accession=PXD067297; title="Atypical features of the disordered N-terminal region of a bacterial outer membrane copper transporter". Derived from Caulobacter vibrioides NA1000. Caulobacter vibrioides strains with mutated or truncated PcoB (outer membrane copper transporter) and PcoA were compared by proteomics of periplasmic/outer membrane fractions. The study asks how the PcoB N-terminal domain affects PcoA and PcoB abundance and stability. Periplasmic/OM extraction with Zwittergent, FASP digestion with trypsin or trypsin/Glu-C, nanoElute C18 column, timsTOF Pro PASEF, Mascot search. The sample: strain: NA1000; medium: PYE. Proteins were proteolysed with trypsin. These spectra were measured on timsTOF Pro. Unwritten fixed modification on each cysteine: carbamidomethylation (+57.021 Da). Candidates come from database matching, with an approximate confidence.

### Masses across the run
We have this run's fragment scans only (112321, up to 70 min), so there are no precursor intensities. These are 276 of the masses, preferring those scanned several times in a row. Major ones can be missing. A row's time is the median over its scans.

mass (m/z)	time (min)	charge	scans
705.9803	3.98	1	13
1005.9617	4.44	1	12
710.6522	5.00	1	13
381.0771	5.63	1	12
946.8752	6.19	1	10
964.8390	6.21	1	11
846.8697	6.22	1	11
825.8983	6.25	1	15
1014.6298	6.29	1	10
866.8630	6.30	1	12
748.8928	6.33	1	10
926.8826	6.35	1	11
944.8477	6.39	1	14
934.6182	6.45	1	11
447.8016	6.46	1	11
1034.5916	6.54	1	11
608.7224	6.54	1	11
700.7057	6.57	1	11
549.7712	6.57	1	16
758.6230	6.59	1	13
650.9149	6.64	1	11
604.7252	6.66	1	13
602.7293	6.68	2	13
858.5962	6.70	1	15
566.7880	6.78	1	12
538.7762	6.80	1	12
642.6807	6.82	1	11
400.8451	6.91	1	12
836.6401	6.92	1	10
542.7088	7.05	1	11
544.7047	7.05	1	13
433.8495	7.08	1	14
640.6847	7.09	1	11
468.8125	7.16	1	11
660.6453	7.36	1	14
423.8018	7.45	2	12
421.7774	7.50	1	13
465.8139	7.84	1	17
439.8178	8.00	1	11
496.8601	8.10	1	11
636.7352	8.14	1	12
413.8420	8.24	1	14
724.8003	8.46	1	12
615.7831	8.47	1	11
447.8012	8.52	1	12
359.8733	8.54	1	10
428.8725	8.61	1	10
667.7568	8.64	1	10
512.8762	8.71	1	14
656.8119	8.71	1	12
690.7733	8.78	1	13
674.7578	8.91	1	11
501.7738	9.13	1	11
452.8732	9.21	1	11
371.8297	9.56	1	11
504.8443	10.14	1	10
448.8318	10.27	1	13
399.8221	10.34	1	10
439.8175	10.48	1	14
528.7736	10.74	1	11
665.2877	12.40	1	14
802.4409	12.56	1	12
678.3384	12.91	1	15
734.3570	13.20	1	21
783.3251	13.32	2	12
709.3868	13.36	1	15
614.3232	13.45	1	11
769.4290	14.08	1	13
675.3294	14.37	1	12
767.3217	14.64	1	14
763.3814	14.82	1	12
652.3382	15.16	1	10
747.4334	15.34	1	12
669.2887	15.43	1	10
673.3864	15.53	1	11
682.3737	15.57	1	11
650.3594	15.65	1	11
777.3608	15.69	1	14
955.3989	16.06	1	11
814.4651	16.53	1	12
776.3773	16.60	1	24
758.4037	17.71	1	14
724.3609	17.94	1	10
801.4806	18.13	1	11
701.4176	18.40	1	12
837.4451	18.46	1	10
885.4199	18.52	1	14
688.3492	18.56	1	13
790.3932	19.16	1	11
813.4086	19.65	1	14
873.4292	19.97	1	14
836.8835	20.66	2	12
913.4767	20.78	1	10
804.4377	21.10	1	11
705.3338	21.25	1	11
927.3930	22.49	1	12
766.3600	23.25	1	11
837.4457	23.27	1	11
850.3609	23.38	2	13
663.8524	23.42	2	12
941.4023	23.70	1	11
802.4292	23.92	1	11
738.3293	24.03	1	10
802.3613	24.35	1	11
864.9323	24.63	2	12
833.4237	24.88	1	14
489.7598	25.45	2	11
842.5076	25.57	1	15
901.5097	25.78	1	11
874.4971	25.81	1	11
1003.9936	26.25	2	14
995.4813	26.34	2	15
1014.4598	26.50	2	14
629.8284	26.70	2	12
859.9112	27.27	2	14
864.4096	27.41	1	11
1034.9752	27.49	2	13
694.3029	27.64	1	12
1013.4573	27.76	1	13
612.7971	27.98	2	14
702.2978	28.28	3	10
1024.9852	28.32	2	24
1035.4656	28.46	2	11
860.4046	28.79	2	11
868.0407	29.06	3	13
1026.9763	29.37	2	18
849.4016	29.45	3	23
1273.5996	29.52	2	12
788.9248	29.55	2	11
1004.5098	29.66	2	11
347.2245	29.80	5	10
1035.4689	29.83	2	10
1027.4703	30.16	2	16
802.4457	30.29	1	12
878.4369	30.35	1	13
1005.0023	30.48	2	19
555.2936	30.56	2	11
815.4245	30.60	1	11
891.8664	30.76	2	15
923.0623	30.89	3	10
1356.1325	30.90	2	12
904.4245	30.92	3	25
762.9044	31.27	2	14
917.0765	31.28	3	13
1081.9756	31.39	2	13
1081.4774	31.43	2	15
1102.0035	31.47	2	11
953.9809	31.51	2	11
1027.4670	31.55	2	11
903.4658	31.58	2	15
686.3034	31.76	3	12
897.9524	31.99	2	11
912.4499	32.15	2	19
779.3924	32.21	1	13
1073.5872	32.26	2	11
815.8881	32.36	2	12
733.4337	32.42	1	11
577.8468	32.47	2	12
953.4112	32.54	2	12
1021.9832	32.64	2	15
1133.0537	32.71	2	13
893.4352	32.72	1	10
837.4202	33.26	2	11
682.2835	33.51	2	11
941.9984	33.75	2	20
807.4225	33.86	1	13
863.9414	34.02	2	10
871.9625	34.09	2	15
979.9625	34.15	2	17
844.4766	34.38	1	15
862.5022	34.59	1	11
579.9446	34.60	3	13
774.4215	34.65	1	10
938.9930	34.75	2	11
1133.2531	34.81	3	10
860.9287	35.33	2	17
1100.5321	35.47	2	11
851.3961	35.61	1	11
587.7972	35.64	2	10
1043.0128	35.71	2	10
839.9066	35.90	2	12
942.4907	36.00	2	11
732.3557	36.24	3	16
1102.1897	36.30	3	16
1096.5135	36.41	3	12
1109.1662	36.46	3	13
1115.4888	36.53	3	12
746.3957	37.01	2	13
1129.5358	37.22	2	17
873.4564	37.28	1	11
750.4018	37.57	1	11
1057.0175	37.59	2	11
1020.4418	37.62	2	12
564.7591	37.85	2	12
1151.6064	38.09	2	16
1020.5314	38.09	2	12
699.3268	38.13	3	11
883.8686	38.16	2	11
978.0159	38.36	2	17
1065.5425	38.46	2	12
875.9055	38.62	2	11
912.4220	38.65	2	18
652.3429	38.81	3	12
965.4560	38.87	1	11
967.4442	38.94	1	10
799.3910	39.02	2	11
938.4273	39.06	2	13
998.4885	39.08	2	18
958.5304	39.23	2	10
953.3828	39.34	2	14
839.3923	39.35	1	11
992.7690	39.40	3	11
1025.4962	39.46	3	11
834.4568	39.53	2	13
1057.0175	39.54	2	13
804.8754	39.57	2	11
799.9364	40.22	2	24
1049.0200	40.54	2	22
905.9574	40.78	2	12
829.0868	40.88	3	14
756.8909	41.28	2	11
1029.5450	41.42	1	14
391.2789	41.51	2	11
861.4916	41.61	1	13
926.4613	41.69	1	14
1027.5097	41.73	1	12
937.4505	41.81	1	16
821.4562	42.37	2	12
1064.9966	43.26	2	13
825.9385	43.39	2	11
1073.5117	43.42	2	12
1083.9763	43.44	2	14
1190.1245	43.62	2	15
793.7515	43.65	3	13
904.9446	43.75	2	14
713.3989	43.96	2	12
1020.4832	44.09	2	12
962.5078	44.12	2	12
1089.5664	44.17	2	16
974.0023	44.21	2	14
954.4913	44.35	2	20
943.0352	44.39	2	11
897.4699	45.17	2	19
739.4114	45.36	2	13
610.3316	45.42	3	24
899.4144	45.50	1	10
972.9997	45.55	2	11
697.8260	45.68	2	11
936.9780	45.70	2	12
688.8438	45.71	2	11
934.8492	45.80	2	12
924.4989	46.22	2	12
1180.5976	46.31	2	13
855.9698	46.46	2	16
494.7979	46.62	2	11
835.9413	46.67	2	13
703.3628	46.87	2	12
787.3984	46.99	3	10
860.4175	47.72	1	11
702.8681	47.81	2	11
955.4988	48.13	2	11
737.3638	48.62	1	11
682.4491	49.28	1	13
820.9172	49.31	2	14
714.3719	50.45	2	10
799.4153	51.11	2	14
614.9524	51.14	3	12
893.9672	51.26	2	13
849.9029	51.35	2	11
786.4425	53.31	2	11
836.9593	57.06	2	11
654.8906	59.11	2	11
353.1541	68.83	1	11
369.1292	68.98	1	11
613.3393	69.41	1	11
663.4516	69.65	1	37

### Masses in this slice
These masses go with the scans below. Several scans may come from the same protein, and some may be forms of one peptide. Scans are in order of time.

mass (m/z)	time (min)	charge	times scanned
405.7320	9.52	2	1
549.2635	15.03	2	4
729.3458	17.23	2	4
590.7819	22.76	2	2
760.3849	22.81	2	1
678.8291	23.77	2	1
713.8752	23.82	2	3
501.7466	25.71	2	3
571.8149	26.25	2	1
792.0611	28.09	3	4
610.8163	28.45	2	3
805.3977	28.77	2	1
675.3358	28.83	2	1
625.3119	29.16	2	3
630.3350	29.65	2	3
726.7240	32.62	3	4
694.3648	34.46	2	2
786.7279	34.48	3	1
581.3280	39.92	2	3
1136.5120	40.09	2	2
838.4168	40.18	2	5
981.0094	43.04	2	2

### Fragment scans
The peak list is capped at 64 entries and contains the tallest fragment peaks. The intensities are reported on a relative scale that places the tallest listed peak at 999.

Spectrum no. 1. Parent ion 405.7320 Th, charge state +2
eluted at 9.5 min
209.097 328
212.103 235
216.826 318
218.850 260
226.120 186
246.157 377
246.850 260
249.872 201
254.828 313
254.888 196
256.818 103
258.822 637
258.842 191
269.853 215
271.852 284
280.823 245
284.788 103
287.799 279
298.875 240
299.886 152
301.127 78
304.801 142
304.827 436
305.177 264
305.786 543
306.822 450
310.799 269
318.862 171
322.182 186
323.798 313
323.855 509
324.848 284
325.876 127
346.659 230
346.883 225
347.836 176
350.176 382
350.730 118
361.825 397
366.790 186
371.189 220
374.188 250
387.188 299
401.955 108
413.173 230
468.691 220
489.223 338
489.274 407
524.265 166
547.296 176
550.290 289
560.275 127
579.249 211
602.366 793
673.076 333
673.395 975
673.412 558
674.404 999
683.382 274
Fragment matches: y2+ = 246.157 | y4+ = 489.274 | y5+ = 602.366 | y6+ = 673.395 | b3+ = 322.182 | b5-H2O+ = 547.296
First choice: HALKDAR, 90%

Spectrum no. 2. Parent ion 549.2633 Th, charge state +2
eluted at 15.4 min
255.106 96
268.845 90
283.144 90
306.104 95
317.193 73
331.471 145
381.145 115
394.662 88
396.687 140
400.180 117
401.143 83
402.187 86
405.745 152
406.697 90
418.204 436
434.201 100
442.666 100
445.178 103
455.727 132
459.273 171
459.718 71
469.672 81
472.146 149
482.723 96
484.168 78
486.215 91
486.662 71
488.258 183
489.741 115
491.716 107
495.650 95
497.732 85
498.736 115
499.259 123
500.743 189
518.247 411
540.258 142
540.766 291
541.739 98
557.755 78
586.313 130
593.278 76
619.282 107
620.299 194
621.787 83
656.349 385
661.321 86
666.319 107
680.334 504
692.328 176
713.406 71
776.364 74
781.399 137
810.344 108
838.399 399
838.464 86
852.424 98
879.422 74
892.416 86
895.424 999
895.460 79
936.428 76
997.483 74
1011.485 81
Fragment matches: y3+ = 418.204 | y6+ = 781.399 | y7+ = 838.399 | y8+ = 895.424 | y9++ = 498.736 | b7+ = 680.334 | y4-H2O+ = 499.259 | y9-H2O++ = 489.741 | b5-H2O+ = 400.180 | prec-H2O++ = 540.258
First choice: TTGGTYVQDR, 99%

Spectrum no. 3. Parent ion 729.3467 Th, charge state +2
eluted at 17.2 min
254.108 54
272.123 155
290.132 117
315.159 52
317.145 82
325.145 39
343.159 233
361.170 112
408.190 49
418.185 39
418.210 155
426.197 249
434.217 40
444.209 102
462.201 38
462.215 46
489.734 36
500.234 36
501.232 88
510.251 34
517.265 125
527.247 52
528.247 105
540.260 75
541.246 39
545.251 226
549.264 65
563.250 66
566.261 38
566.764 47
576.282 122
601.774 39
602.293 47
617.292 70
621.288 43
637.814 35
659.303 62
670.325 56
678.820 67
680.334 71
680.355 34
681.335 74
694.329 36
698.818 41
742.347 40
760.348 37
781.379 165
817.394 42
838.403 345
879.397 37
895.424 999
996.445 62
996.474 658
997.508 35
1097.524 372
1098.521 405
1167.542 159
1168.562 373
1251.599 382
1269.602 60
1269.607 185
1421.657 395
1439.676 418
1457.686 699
Relative to scan 2, the neutral mass is about 360.17 Da heavier. Recurring here: that scan's y3+, y7+ and y8+. Shifted by that mass, divided by the ion's charge: scan 2's y9++ to 678.820 (y13++ here).
Fragment matches: y3+ = 418.210 | y4+ = 517.265 | y5+ = 680.334 | y6+ = 781.379 | y7+ = 838.403 | y8+ = 895.424 | y9+ = 996.474 | y10+ = 1097.524 | y10++ = 549.264 | y12+ = 1269.607 | y13++ = 678.820 | b3+ = 290.132 | b4+ = 361.170 | b5+ = 462.215 | b12+ = 1168.562 | y9-H2O++ = 489.734 | y10-H2O++ = 540.260 | y12-H2O+ = 1251.599 | b3-H2O+ = 272.123 | b4-H2O+ = 343.159 | b5-H2O+ = 444.209 | b6-H2O+ = 545.251 | b8-H2O+ = 659.303 | b9-H2O+ = 760.348 | prec+ = 1457.686 | internal TTGG = 317.145 | y10+ isotope = 1098.521
First choice: TSTATTGGTYVQDR, 99%

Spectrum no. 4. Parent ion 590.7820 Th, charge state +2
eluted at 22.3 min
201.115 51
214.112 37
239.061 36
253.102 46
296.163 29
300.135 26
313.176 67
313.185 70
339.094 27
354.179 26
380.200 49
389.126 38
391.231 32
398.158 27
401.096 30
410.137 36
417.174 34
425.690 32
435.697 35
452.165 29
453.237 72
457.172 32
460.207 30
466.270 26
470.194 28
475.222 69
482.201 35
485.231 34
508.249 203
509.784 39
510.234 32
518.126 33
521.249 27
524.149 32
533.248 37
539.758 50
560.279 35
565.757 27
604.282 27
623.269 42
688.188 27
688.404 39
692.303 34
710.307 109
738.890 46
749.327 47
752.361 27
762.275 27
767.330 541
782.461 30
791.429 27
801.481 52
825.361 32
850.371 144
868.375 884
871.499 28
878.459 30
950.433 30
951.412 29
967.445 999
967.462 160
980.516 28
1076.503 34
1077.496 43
Fragment matches: y4+ = 508.249 | y5+ = 623.269 | y6+ = 710.307 | y7+ = 767.330 | y8+ = 868.375 | y9+ = 967.445 | b3+ = 313.185 | y6-H2O+ = 692.303 | y8-H2O+ = 850.371 | y8-H2O++ = 425.690 | y9-H2O++ = 475.222 | b3-NH3+ = 296.163 | internal SDGQ[Deamidated] = 389.126
First choice: NVVTGSDGQ[Deamidated]FR, 95%

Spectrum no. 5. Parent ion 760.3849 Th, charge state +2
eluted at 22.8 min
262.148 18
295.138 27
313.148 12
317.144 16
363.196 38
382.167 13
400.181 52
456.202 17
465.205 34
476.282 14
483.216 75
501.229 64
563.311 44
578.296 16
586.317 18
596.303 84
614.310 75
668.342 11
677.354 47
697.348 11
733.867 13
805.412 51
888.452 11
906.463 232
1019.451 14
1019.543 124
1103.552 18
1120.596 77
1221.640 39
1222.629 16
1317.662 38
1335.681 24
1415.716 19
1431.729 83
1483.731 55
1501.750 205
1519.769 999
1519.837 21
Fragment matches: y2+ = 262.148 | y3+ = 363.196 | y4+ = 476.282 | y5+ = 563.311 | y6+ = 677.354 | y7+ = 805.412 | y8+ = 906.463 | y9+ = 1019.543 | y10+ = 1120.596 | y11+ = 1221.640 | y12+ = 1335.681 | y12++ = 668.342 | b4+ = 400.181 | b5+ = 501.229 | b6+ = 614.310 | y8-H2O+ = 888.452 | y10-NH3+ = 1103.552 | y12-H2O+ = 1317.662 | y13-NH3+ = 1415.716 | b4-H2O+ = 382.167 | b5-H2O+ = 483.216 | b6-H2O+ = 596.303 | b7-H2O+ = 697.348 | a6+ = 586.317 | prec+ = 1519.769 | internal PNT-H2O = 295.138 | internal PNT = 313.148 | internal NTT = 317.144
First choice: SPNTTITQNSLTSR, 99%

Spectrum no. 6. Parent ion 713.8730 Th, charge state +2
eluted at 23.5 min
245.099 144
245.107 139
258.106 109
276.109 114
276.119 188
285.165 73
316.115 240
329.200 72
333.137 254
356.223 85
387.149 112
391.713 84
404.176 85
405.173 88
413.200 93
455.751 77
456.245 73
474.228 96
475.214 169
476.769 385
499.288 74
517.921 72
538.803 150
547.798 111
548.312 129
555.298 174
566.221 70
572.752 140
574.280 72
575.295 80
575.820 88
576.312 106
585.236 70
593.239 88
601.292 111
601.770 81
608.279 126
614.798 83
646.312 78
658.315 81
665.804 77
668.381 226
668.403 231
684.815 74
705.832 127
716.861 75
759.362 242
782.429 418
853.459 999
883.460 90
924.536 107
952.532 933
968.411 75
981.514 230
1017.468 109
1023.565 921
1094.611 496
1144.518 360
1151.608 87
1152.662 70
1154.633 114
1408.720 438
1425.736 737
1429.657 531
Fragment matches: y2+ = 276.119 | y3+ = 333.137 | y4+ = 404.176 | y5+ = 475.214 | y6+ = 574.280 | y9+ = 759.362 | b3+ = 285.165 | b7+ = 555.298 | b8+ = 668.381 | b10+ = 782.429 | b10++ = 391.713 | b11+ = 853.459 | b12+ = 952.532 | b12++ = 476.769 | b13+ = 1023.565 | b14+ = 1094.611 | b14++ = 547.798 | b15+ = 1151.608 | b15++ = 576.312 | y2-H2O+ = 258.106 | y3-NH3+ = 316.115 | y4-NH3+ = 387.149 | b14-H2O++ = 538.803 | a12+ = 924.536
First choice: RAGAAGALGGAVAAGQE, 99%

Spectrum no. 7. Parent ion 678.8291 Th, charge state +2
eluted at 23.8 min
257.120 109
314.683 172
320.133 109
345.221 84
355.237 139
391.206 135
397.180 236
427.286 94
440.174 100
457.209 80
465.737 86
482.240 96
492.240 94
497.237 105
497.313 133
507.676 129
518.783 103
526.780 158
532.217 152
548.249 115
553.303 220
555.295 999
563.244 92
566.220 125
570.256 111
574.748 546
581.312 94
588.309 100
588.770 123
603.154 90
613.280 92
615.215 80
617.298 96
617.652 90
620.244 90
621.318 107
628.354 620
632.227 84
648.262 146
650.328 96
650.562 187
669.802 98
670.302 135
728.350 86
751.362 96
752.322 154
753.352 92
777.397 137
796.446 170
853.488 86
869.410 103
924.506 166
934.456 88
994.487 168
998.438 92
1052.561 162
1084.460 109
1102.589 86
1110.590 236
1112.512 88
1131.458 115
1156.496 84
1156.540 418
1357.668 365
Fragment matches: y3+ = 345.221 | y6+ = 751.362 | y9++ = 497.237 | y10+ = 1156.540 | b4+ = 492.240 | y10-NH3++ = 570.256 | prec-NH3++ = 670.302
First choice: SLYQGGENYVAR, 70%

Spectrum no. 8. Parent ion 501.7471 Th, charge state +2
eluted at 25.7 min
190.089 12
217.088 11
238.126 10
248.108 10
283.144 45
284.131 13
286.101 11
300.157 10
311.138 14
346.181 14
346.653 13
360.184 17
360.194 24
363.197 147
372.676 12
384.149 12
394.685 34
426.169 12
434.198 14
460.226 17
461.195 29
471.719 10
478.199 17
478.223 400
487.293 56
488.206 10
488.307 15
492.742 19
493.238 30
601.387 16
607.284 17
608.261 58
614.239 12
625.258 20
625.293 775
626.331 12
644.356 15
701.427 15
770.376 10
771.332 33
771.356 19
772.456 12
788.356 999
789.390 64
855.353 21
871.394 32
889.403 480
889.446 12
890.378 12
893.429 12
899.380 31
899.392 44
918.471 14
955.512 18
Fragment matches: y3+ = 363.197 | y4+ = 478.223 | y5+ = 625.293 | y6+ = 788.356 | y6++ = 394.685 | y7+ = 889.403 | y4-NH3+ = 461.195 | y5-H2O+ = 607.284 | y5-NH3+ = 608.261 | y6-NH3+ = 771.332 | y7-H2O+ = 871.394 | b3-H2O+ = 360.194 | prec-H2O++ = 492.742 | prec-NH3++ = 493.238 | internal YF-CO = 283.144 | internal YF = 311.138
First choice: LTYFDTSR, 99%

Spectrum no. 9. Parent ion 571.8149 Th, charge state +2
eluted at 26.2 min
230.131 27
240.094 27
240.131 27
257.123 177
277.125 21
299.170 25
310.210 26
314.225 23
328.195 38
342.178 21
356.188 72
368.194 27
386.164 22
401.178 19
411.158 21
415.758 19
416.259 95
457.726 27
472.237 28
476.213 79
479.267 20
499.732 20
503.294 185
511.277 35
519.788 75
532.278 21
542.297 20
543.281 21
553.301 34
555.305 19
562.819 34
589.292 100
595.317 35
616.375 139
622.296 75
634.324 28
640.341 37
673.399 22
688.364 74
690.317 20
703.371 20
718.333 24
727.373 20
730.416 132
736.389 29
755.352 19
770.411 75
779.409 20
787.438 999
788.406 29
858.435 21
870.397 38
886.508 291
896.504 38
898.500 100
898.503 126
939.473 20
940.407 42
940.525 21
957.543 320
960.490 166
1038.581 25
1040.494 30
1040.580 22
Fragment matches: y4+ = 416.259 | y5+ = 503.294 | y6+ = 616.375 | y7+ = 730.416 | y8+ = 787.438 | y9+ = 886.508 | y10+ = 957.543 | b3+ = 257.123 | b4+ = 356.188 | b7+ = 640.341 | b8+ = 727.373 | y8-NH3+ = 770.411 | y10-NH3+ = 940.525 | b3-NH3+ = 240.094 | a4+ = 328.195 | internal AAVG = 299.170 | internal AVGN = 342.178
First choice: NAAVGNLSGIAR, 99%

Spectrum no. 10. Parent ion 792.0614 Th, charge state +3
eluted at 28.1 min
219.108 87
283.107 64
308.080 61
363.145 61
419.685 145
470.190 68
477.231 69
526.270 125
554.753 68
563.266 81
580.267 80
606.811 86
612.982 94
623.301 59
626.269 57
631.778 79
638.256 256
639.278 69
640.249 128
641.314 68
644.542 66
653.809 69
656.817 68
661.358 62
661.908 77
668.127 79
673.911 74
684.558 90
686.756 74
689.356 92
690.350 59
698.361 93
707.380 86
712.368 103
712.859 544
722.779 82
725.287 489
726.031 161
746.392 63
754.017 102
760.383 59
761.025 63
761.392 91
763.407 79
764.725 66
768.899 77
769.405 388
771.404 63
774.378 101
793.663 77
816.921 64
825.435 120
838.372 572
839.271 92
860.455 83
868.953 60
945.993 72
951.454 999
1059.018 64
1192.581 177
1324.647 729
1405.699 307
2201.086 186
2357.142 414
Fragment matches: y5+ = 638.256 | y6+ = 725.287 | y6++ = 363.145 | y7+ = 838.372 | y7++ = 419.685 | y8+ = 951.454 | b6+ = 707.380 | b12+ = 1324.647 | b13++ = 712.368 | b14++ = 768.899 | b15++ = 825.435 | b16++ = 868.953 | b6-NH3+ = 690.350 | b11-H2O+ = 1192.581 | b13-H2O+ = 1405.699 | b14-NH3++ = 760.383 | b15-NH3++ = 816.921 | b16-NH3++ = 860.455
First choice: ISQIHQSVTDTNVILSM[Oxidation]DNSR, 90%

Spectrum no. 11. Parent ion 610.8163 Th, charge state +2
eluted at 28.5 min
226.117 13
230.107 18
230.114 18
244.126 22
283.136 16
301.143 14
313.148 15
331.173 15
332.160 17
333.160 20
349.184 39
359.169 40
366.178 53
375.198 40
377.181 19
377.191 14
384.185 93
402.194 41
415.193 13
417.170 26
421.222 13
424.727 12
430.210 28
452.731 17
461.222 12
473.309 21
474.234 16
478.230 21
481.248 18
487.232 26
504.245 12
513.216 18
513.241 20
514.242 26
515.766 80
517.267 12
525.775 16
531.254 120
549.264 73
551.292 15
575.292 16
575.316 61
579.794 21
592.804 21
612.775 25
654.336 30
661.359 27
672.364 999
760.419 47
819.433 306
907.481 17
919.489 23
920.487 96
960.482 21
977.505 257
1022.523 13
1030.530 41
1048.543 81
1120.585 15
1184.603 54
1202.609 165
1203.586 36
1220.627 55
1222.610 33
Fragment matches: y3+ = 375.198 | y5+ = 575.316 | y6+ = 672.364 | y7+ = 819.433 | y8+ = 920.487 | y9+ = 977.505 | y10+ = 1048.543 | b3+ = 244.126 | b5+ = 402.194 | b6+ = 549.264 | y9-NH3+ = 960.482 | y10-H2O+ = 1030.530 | y10-H2O++ = 515.766 | y11-H2O++ = 551.292 | b3-H2O+ = 226.117 | b4-H2O+ = 283.136 | b5-H2O+ = 384.185 | b6-H2O+ = 531.254 | prec+ = 1220.627 | internal AGT = 230.114 | internal FPS = 332.160 | internal AGTF = 377.181
First choice: TAAGTFPSIAER, 99%

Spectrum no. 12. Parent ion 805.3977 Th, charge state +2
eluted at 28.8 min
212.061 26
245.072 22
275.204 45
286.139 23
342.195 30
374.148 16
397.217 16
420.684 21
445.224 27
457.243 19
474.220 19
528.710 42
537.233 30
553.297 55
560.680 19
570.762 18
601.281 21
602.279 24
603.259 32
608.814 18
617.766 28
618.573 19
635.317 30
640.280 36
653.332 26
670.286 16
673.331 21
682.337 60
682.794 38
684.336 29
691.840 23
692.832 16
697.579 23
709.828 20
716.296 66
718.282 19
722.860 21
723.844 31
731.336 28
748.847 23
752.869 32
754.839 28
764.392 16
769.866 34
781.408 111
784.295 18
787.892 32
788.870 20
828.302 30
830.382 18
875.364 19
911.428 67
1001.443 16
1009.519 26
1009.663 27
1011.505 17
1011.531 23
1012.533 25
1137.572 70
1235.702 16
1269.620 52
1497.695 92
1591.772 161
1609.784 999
Fragment matches: y2+ = 275.204 | y4+ = 553.297 | y5+ = 682.337 | y6+ = 781.408 | y8+ = 1009.519 | y9+ = 1137.572 | y11++ = 691.840 | y12++ = 748.847 | b5+ = 601.281 | b6+ = 716.296 | y6-NH3+ = 764.392 | b8-NH3+ = 911.428 | b12-NH3++ = 723.844 | prec+ = 1609.784 | internal NMQ = 374.148
First choice: LNNMQDLVEDYKK, 99%

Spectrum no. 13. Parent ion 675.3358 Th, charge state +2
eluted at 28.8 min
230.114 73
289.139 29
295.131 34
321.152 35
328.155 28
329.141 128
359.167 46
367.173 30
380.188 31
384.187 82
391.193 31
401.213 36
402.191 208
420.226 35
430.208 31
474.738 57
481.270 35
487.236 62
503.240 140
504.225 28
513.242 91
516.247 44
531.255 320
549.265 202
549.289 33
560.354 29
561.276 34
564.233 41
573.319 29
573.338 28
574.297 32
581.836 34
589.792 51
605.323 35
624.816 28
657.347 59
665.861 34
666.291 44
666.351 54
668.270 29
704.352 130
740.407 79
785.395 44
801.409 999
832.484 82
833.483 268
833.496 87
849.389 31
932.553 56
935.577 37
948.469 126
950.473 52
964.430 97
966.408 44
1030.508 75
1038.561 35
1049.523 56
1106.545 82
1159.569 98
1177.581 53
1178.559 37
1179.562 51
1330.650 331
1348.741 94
Against scan 11, this peptide measures about 129.04 Da heavier. Recurring here: scan 11's b5+ and b6+. Moved by the same mass: scan 11's y5+ to 704.352 (y6+ here), y6+ to 801.409 (y7+ here), y7+ to 948.469 (y8+ here), y8+ to 1049.523 (y9+ here), y9+ to 1106.545 (y10+ here).
Fragment matches: y6+ = 704.352 | y7+ = 801.409 | y7++ = 401.213 | y8+ = 948.469 | y8++ = 474.738 | y9+ = 1049.523 | y10+ = 1106.545 | y11+ = 1177.581 | y12++ = 624.816 | b5+ = 402.191 | b6+ = 549.265 | y11-H2O+ = 1159.569 | b5-H2O+ = 384.187 | b6-H2O+ = 531.255 | internal AGT = 230.114
First choice: TAAGTFPSIAERE, 99%

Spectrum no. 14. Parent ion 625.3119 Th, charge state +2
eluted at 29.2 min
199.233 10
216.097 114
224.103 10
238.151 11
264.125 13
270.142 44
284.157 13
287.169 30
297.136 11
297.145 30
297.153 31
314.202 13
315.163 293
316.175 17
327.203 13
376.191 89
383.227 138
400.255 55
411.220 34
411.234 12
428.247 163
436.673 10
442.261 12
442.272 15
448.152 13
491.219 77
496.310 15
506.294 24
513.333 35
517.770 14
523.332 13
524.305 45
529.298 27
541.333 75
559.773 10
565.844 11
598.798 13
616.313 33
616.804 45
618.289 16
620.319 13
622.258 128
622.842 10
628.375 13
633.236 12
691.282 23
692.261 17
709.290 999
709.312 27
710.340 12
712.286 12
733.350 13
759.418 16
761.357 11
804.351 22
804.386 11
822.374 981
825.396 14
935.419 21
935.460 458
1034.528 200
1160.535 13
Fragment matches: y3+ = 376.191 | y4+ = 491.219 | y5+ = 622.258 | y6+ = 709.290 | y7+ = 822.374 | y8+ = 935.460 | y9+ = 1034.528 | y9++ = 517.770 | b2+ = 216.097 | b3+ = 315.163 | b4+ = 428.247 | b5+ = 541.333 | y6-H2O+ = 691.282 | y6-NH3+ = 692.261 | b3-H2O+ = 297.153 | b4-NH3+ = 411.220 | b5-NH3+ = 524.305 | a3+ = 287.169 | a4+ = 400.255 | prec-H2O++ = 616.313 | prec-NH3++ = 616.804 | internal NVI = 327.203
First choice: TNVILSMDNSR, 99%

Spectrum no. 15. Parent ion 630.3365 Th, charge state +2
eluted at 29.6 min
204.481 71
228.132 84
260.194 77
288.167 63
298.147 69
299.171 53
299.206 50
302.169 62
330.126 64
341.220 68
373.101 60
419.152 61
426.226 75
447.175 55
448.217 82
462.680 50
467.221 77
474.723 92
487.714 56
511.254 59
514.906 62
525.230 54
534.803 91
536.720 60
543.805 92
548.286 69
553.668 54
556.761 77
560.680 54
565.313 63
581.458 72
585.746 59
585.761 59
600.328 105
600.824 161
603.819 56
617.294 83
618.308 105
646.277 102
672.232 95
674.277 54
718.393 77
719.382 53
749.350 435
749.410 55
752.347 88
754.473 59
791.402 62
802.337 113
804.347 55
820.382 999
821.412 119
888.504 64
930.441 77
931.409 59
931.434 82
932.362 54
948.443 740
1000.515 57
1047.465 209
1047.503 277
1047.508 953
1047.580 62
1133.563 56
Fragment matches: y2+ = 260.194 | y6+ = 749.350 | y7+ = 820.382 | y8+ = 948.443 | y8++ = 474.723 | y9+ = 1047.508 | y5-NH3+ = 617.294 | y8-H2O+ = 930.441 | y8-NH3+ = 931.409 | internal VQ = 228.132 | internal VQA = 299.171
First choice: LVVQADQMDLK, 99%

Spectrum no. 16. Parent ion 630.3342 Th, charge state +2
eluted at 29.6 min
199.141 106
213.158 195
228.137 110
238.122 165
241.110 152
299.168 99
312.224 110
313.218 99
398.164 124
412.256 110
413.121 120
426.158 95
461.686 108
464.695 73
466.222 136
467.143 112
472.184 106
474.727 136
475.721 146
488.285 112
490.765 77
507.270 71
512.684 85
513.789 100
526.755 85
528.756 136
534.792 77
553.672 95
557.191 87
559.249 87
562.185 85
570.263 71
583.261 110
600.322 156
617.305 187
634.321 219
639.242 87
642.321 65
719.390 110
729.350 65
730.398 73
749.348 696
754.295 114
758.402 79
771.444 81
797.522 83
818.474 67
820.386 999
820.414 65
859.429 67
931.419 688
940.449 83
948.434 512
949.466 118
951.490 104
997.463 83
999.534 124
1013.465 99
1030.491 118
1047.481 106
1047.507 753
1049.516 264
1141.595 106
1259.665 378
Same precursor as scan 15 and at about the same time. Shared peaks include scan 15's y6+, y7+, y8+, y8++ and y9+.
Fragment matches: y5+ = 634.321 | y6+ = 749.348 | y7+ = 820.386 | y8+ = 948.434 | y8++ = 474.727 | y9+ = 1047.507 | b2+ = 213.158 | b3+ = 312.224 | y5-NH3+ = 617.305 | y8-NH3+ = 931.419 | y9-NH3+ = 1030.491 | prec+ = 1259.665 | internal VV = 199.141 | internal VQA = 299.168
First choice: LVVQADQMDLK, 99%

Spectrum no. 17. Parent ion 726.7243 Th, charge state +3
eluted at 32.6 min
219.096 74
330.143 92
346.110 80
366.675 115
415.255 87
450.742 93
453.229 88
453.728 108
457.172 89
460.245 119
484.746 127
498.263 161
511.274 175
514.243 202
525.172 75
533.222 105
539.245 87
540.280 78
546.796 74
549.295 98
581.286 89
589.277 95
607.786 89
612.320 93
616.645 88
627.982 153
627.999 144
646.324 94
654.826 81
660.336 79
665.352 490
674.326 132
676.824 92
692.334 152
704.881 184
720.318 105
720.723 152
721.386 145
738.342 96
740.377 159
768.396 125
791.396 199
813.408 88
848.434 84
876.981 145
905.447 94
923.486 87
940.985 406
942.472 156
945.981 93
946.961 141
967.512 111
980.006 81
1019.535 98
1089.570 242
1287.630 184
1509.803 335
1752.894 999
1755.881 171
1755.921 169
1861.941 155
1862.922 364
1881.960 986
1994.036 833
Fragment matches: y5+ = 612.320 | y6+ = 740.377 | y9+ = 967.512 | y13++ = 704.881 | y14+ = 1509.803 | y16++ = 848.434 | y17+ = 1752.894 | y18++ = 940.985 | y19+ = 1994.036 | y19+++ = 665.352 | y18-H2O+ = 1862.922 | prec-H2O+++ = 720.723 | internal TLVT = 415.255
First choice: ALIQGADTLVTQGAVQSNHVR, 90%

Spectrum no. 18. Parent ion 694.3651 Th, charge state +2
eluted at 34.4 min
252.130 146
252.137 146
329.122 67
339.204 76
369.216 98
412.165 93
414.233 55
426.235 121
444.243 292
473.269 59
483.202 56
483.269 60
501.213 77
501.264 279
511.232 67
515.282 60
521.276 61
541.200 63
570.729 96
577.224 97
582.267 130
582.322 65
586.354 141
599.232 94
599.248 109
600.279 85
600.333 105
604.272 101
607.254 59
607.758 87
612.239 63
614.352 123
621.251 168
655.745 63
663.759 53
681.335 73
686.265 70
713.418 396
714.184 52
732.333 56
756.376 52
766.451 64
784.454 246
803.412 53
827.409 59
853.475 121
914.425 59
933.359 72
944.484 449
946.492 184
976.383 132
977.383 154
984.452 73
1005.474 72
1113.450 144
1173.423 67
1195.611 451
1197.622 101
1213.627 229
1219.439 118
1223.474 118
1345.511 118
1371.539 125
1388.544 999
Fragment matches: y5+ = 444.243 | y6+ = 604.272 | b5+ = 414.233 | b6+ = 501.264 | b7+ = 614.352 | b8+ = 713.418 | b9+ = 784.454 | b10+ = 944.484 | b13+ = 1213.627 | y5-H2O+ = 426.235 | y8-H2O+ = 756.376 | b4-H2O+ = 339.204 | b9-H2O+ = 766.451 | b13-H2O+ = 1195.611 | a6+ = 473.269 | a7+ = 586.354
First choice: LVSGGSLVACPATVG, 99%

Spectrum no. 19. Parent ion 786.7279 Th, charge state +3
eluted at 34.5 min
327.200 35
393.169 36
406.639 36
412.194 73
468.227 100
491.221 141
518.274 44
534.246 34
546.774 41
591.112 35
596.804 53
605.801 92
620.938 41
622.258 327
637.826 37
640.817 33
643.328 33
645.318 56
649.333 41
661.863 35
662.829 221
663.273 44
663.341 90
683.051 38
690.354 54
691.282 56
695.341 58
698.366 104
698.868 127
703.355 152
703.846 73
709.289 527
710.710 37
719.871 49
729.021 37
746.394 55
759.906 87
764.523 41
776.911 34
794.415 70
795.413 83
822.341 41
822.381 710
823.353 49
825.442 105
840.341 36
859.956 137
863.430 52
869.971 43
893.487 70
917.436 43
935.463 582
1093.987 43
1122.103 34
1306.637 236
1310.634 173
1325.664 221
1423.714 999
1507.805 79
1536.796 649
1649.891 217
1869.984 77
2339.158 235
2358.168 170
Compared with scan 10, this peptide measures about 16.00 Da lighter. Recurring here: scan 10's b15++. Moved by the same mass: that scan's y5+ to 622.258, y6+ to 709.289, y7+ to 822.381, y8+ to 935.463.
Fragment matches: y4+ = 491.221 | y5+ = 622.258 | y6+ = 709.289 | y7+ = 822.381 | y8+ = 935.463 | y8++ = 468.227 | b7+ = 794.415 | b8+ = 893.487 | b11++ = 605.801 | b12++ = 662.829 | b13+ = 1423.714 | b14+ = 1536.796 | b15+ = 1649.891 | b15++ = 825.442 | y6-H2O+ = 691.282 | y8-H2O+ = 917.436 | b6-NH3+ = 690.354 | b10-NH3++ = 546.774 | b11-H2O++ = 596.804 | b12-H2O+ = 1306.637 | b13-H2O++ = 703.355 | b13-NH3++ = 703.846 | b14-H2O++ = 759.906 | b16-H2O++ = 859.956 | prec+ = 2358.168 | internal NVI = 327.200
First choice: ISQIHQSVTDTNVILSMDNSR, 90%

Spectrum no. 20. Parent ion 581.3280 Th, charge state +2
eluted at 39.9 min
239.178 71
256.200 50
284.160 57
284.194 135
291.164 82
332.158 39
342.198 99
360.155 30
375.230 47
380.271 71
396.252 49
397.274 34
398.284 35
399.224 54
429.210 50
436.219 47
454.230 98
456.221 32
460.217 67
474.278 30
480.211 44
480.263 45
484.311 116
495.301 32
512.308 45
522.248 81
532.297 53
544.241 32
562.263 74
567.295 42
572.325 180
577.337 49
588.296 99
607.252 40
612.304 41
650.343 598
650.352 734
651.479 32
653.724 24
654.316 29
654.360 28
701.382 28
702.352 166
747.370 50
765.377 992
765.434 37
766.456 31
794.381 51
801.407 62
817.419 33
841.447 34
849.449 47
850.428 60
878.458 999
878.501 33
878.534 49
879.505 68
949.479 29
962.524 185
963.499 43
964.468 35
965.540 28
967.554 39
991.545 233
Fragment matches: y3+ = 291.164 | y4+ = 454.230 | y6+ = 650.352 | y7+ = 765.377 | y8+ = 878.458 | y9+ = 991.545 | b3+ = 284.194 | b4+ = 397.274 | b5+ = 512.308 | y4-H2O+ = 436.219 | y7-H2O+ = 747.370 | a3+ = 256.200 | a5+ = 484.311 | prec-H2O++ = 572.325
First choice: GLLLDPVYSGK, 99%

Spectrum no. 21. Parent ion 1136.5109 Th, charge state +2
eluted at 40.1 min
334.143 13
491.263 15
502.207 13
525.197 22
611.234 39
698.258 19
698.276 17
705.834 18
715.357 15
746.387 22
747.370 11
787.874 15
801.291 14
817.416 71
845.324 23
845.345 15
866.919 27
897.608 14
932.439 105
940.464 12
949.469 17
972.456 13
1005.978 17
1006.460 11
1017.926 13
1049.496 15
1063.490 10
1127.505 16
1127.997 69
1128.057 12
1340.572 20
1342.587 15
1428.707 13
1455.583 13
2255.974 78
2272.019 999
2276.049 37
Fragment matches: y5+ = 611.234 | y6+ = 698.258 | y7+ = 845.324 | y12+ = 1340.572 | y13+ = 1455.583 | b6+ = 746.387 | b7+ = 817.416 | b8+ = 932.439 | b14++ = 787.874 | b18++ = 1005.978 | b13-NH3++ = 705.834 | prec-H2O++ = 1127.505 | prec-NH3++ = 1127.997
First choice: KDQFQVADPNGQVFSSFDNE, 90%

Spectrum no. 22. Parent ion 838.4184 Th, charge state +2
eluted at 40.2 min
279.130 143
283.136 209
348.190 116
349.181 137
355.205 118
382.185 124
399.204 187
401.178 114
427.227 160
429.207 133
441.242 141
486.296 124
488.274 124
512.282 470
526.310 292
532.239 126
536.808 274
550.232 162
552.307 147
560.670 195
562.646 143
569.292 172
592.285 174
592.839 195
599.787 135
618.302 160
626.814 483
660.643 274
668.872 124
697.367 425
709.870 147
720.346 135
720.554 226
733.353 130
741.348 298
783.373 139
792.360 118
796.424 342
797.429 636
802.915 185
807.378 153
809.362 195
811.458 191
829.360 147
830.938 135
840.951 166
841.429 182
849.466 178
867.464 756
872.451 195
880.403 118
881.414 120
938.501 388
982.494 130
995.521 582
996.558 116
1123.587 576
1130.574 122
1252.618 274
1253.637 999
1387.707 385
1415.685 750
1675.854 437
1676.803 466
Fragment matches: y7+ = 809.362 | y8+ = 880.403 | b6+ = 399.204 | b7+ = 512.282 | b10+ = 697.367 | b11+ = 796.424 | b12+ = 867.464 | b13+ = 938.501 | b14+ = 995.521 | b15+ = 1123.587 | b16+ = 1252.618 | b17+ = 1415.685 | b12-H2O+ = 849.466 | y8+ isotope = 881.414
First choice: AGAAGALGGAVAAGQEYIE, 99%

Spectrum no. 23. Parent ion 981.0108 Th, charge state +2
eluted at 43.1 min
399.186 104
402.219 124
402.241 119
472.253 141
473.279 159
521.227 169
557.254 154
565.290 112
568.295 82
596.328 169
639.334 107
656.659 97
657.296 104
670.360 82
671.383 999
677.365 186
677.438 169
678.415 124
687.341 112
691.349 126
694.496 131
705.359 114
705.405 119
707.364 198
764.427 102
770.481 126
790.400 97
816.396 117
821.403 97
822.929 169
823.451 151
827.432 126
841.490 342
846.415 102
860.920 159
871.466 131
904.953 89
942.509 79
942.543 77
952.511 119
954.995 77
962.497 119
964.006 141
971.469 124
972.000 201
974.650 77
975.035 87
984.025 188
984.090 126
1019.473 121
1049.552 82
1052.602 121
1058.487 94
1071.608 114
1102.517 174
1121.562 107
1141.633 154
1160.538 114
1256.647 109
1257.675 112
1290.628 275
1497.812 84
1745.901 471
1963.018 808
Fragment matches: y4+ = 402.241 | y5+ = 473.279 | y7+ = 671.383 | y9+ = 841.490 | y10+ = 942.543 | y12+ = 1141.633 | y13+ = 1256.647 | y16+ = 1497.812 | y17++ = 822.929 | y18+ = 1745.901 | y20++ = 952.511 | b6+ = 521.227 | b8+ = 705.359 | b11+ = 1019.473 | b14+ = 1290.628 | y11-H2O+ = 1052.602 | b8-H2O+ = 687.341 | b12-H2O+ = 1102.517 | b13-NH3+ = 1160.538 | prec-H2O++ = 972.000
First choice: GGTTFGALDAQTGLPTAGLGR, 99%

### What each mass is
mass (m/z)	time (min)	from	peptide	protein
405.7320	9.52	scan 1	HALKDAR	KRT2 of Homo sapiens (or a close relative), a contaminant
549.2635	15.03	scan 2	TTGGTYVQDR	OAR protein (A0A0H3C6X0)
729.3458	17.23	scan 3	TSTATTGGTYVQDR	OAR protein (A0A0H3C6X0)
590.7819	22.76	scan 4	NVVTGSDGQ[Deamidated]FR	OAR protein (A0A0H3C6X0)
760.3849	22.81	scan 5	SPNTTITQNSLTSR	OAR protein (A0A0H3C6X0)
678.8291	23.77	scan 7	SLYQGGENYVAR (uncertain)	OAR protein (A0A0H3C6X0), if the peptide is right
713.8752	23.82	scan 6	RAGAAGALGGAVAAGQE	OAR protein (A0A0H3C6X0)
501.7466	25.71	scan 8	LTYFDTSR	OAR protein (A0A0H3C6X0)
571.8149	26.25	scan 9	NAAVGNLSGIAR	OAR protein (A0A0H3C6X0)
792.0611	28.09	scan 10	ISQIHQSVTDTNVILSM[Oxidation]DNSR	KRT2 of Homo sapiens (or a close relative), a contaminant
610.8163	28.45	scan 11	TAAGTFPSIAER	OAR protein (A0A0H3C6X0)
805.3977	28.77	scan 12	LNNMQDLVEDYKK	KRT2 of Homo sapiens (or a close relative), a contaminant
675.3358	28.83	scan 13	TAAGTFPSIAERE	OAR protein (A0A0H3C6X0)
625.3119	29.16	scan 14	TNVILSMDNSR	KRT2 of Homo sapiens (or a close relative), a contaminant
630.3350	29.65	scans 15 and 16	LVVQADQMDLK	D-cysteine desulfhydrase (A0A0H3CB47)
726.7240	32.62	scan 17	ALIQGADTLVTQGAVQSNHVR	D-cysteine desulfhydrase (A0A0H3CB47)
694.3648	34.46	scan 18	LVSGGSLVACPATVG	OAR protein (A0A0H3C6X0)
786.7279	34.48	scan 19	ISQIHQSVTDTNVILSMDNSR	KRT2 of Homo sapiens (or a close relative), a contaminant
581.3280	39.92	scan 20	GLLLDPVYSGK	D-cysteine desulfhydrase (A0A0H3CB47)
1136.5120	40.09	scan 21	KDQFQVADPNGQVFSSFDNE	OAR protein (A0A0H3C6X0)
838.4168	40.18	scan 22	AGAAGALGGAVAAGQEYIE	OAR protein (A0A0H3C6X0)
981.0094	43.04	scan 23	GGTTFGALDAQTGLPTAGLGR	OAR protein (A0A0H3C6X0)

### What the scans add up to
- Scans 1, 10, 12, 14 and 19: 4 peptides of Keratin, type II cytoskeletal 2 epidermal (KRT2, P35908, Homo sapiens), a common contaminant. These scans cover residues 254-266, 321-341 and 433-439 of its 639 residues.
- Scans 2, 3, 4, 5, 6, 8, 9, 11, 13, 18, 21, 22 and 23: 13 peptides of OAR protein (CCNA_00974, A0A0H3C6X0). These scans cover residues 80-90, 289-302, 333-346, 368-375, 433-444, 461-473, 518-537, 574-593 and 647-682 of its 1055 residues. Scan 7 may belong here too.
- Scans 15, 16, 17 and 20: 3 peptides of D-cysteine desulfhydrase (CCNA_02112, A0A0H3CB47). These scans cover residues 59-79, 173-183 and 281-291 of its 333 residues.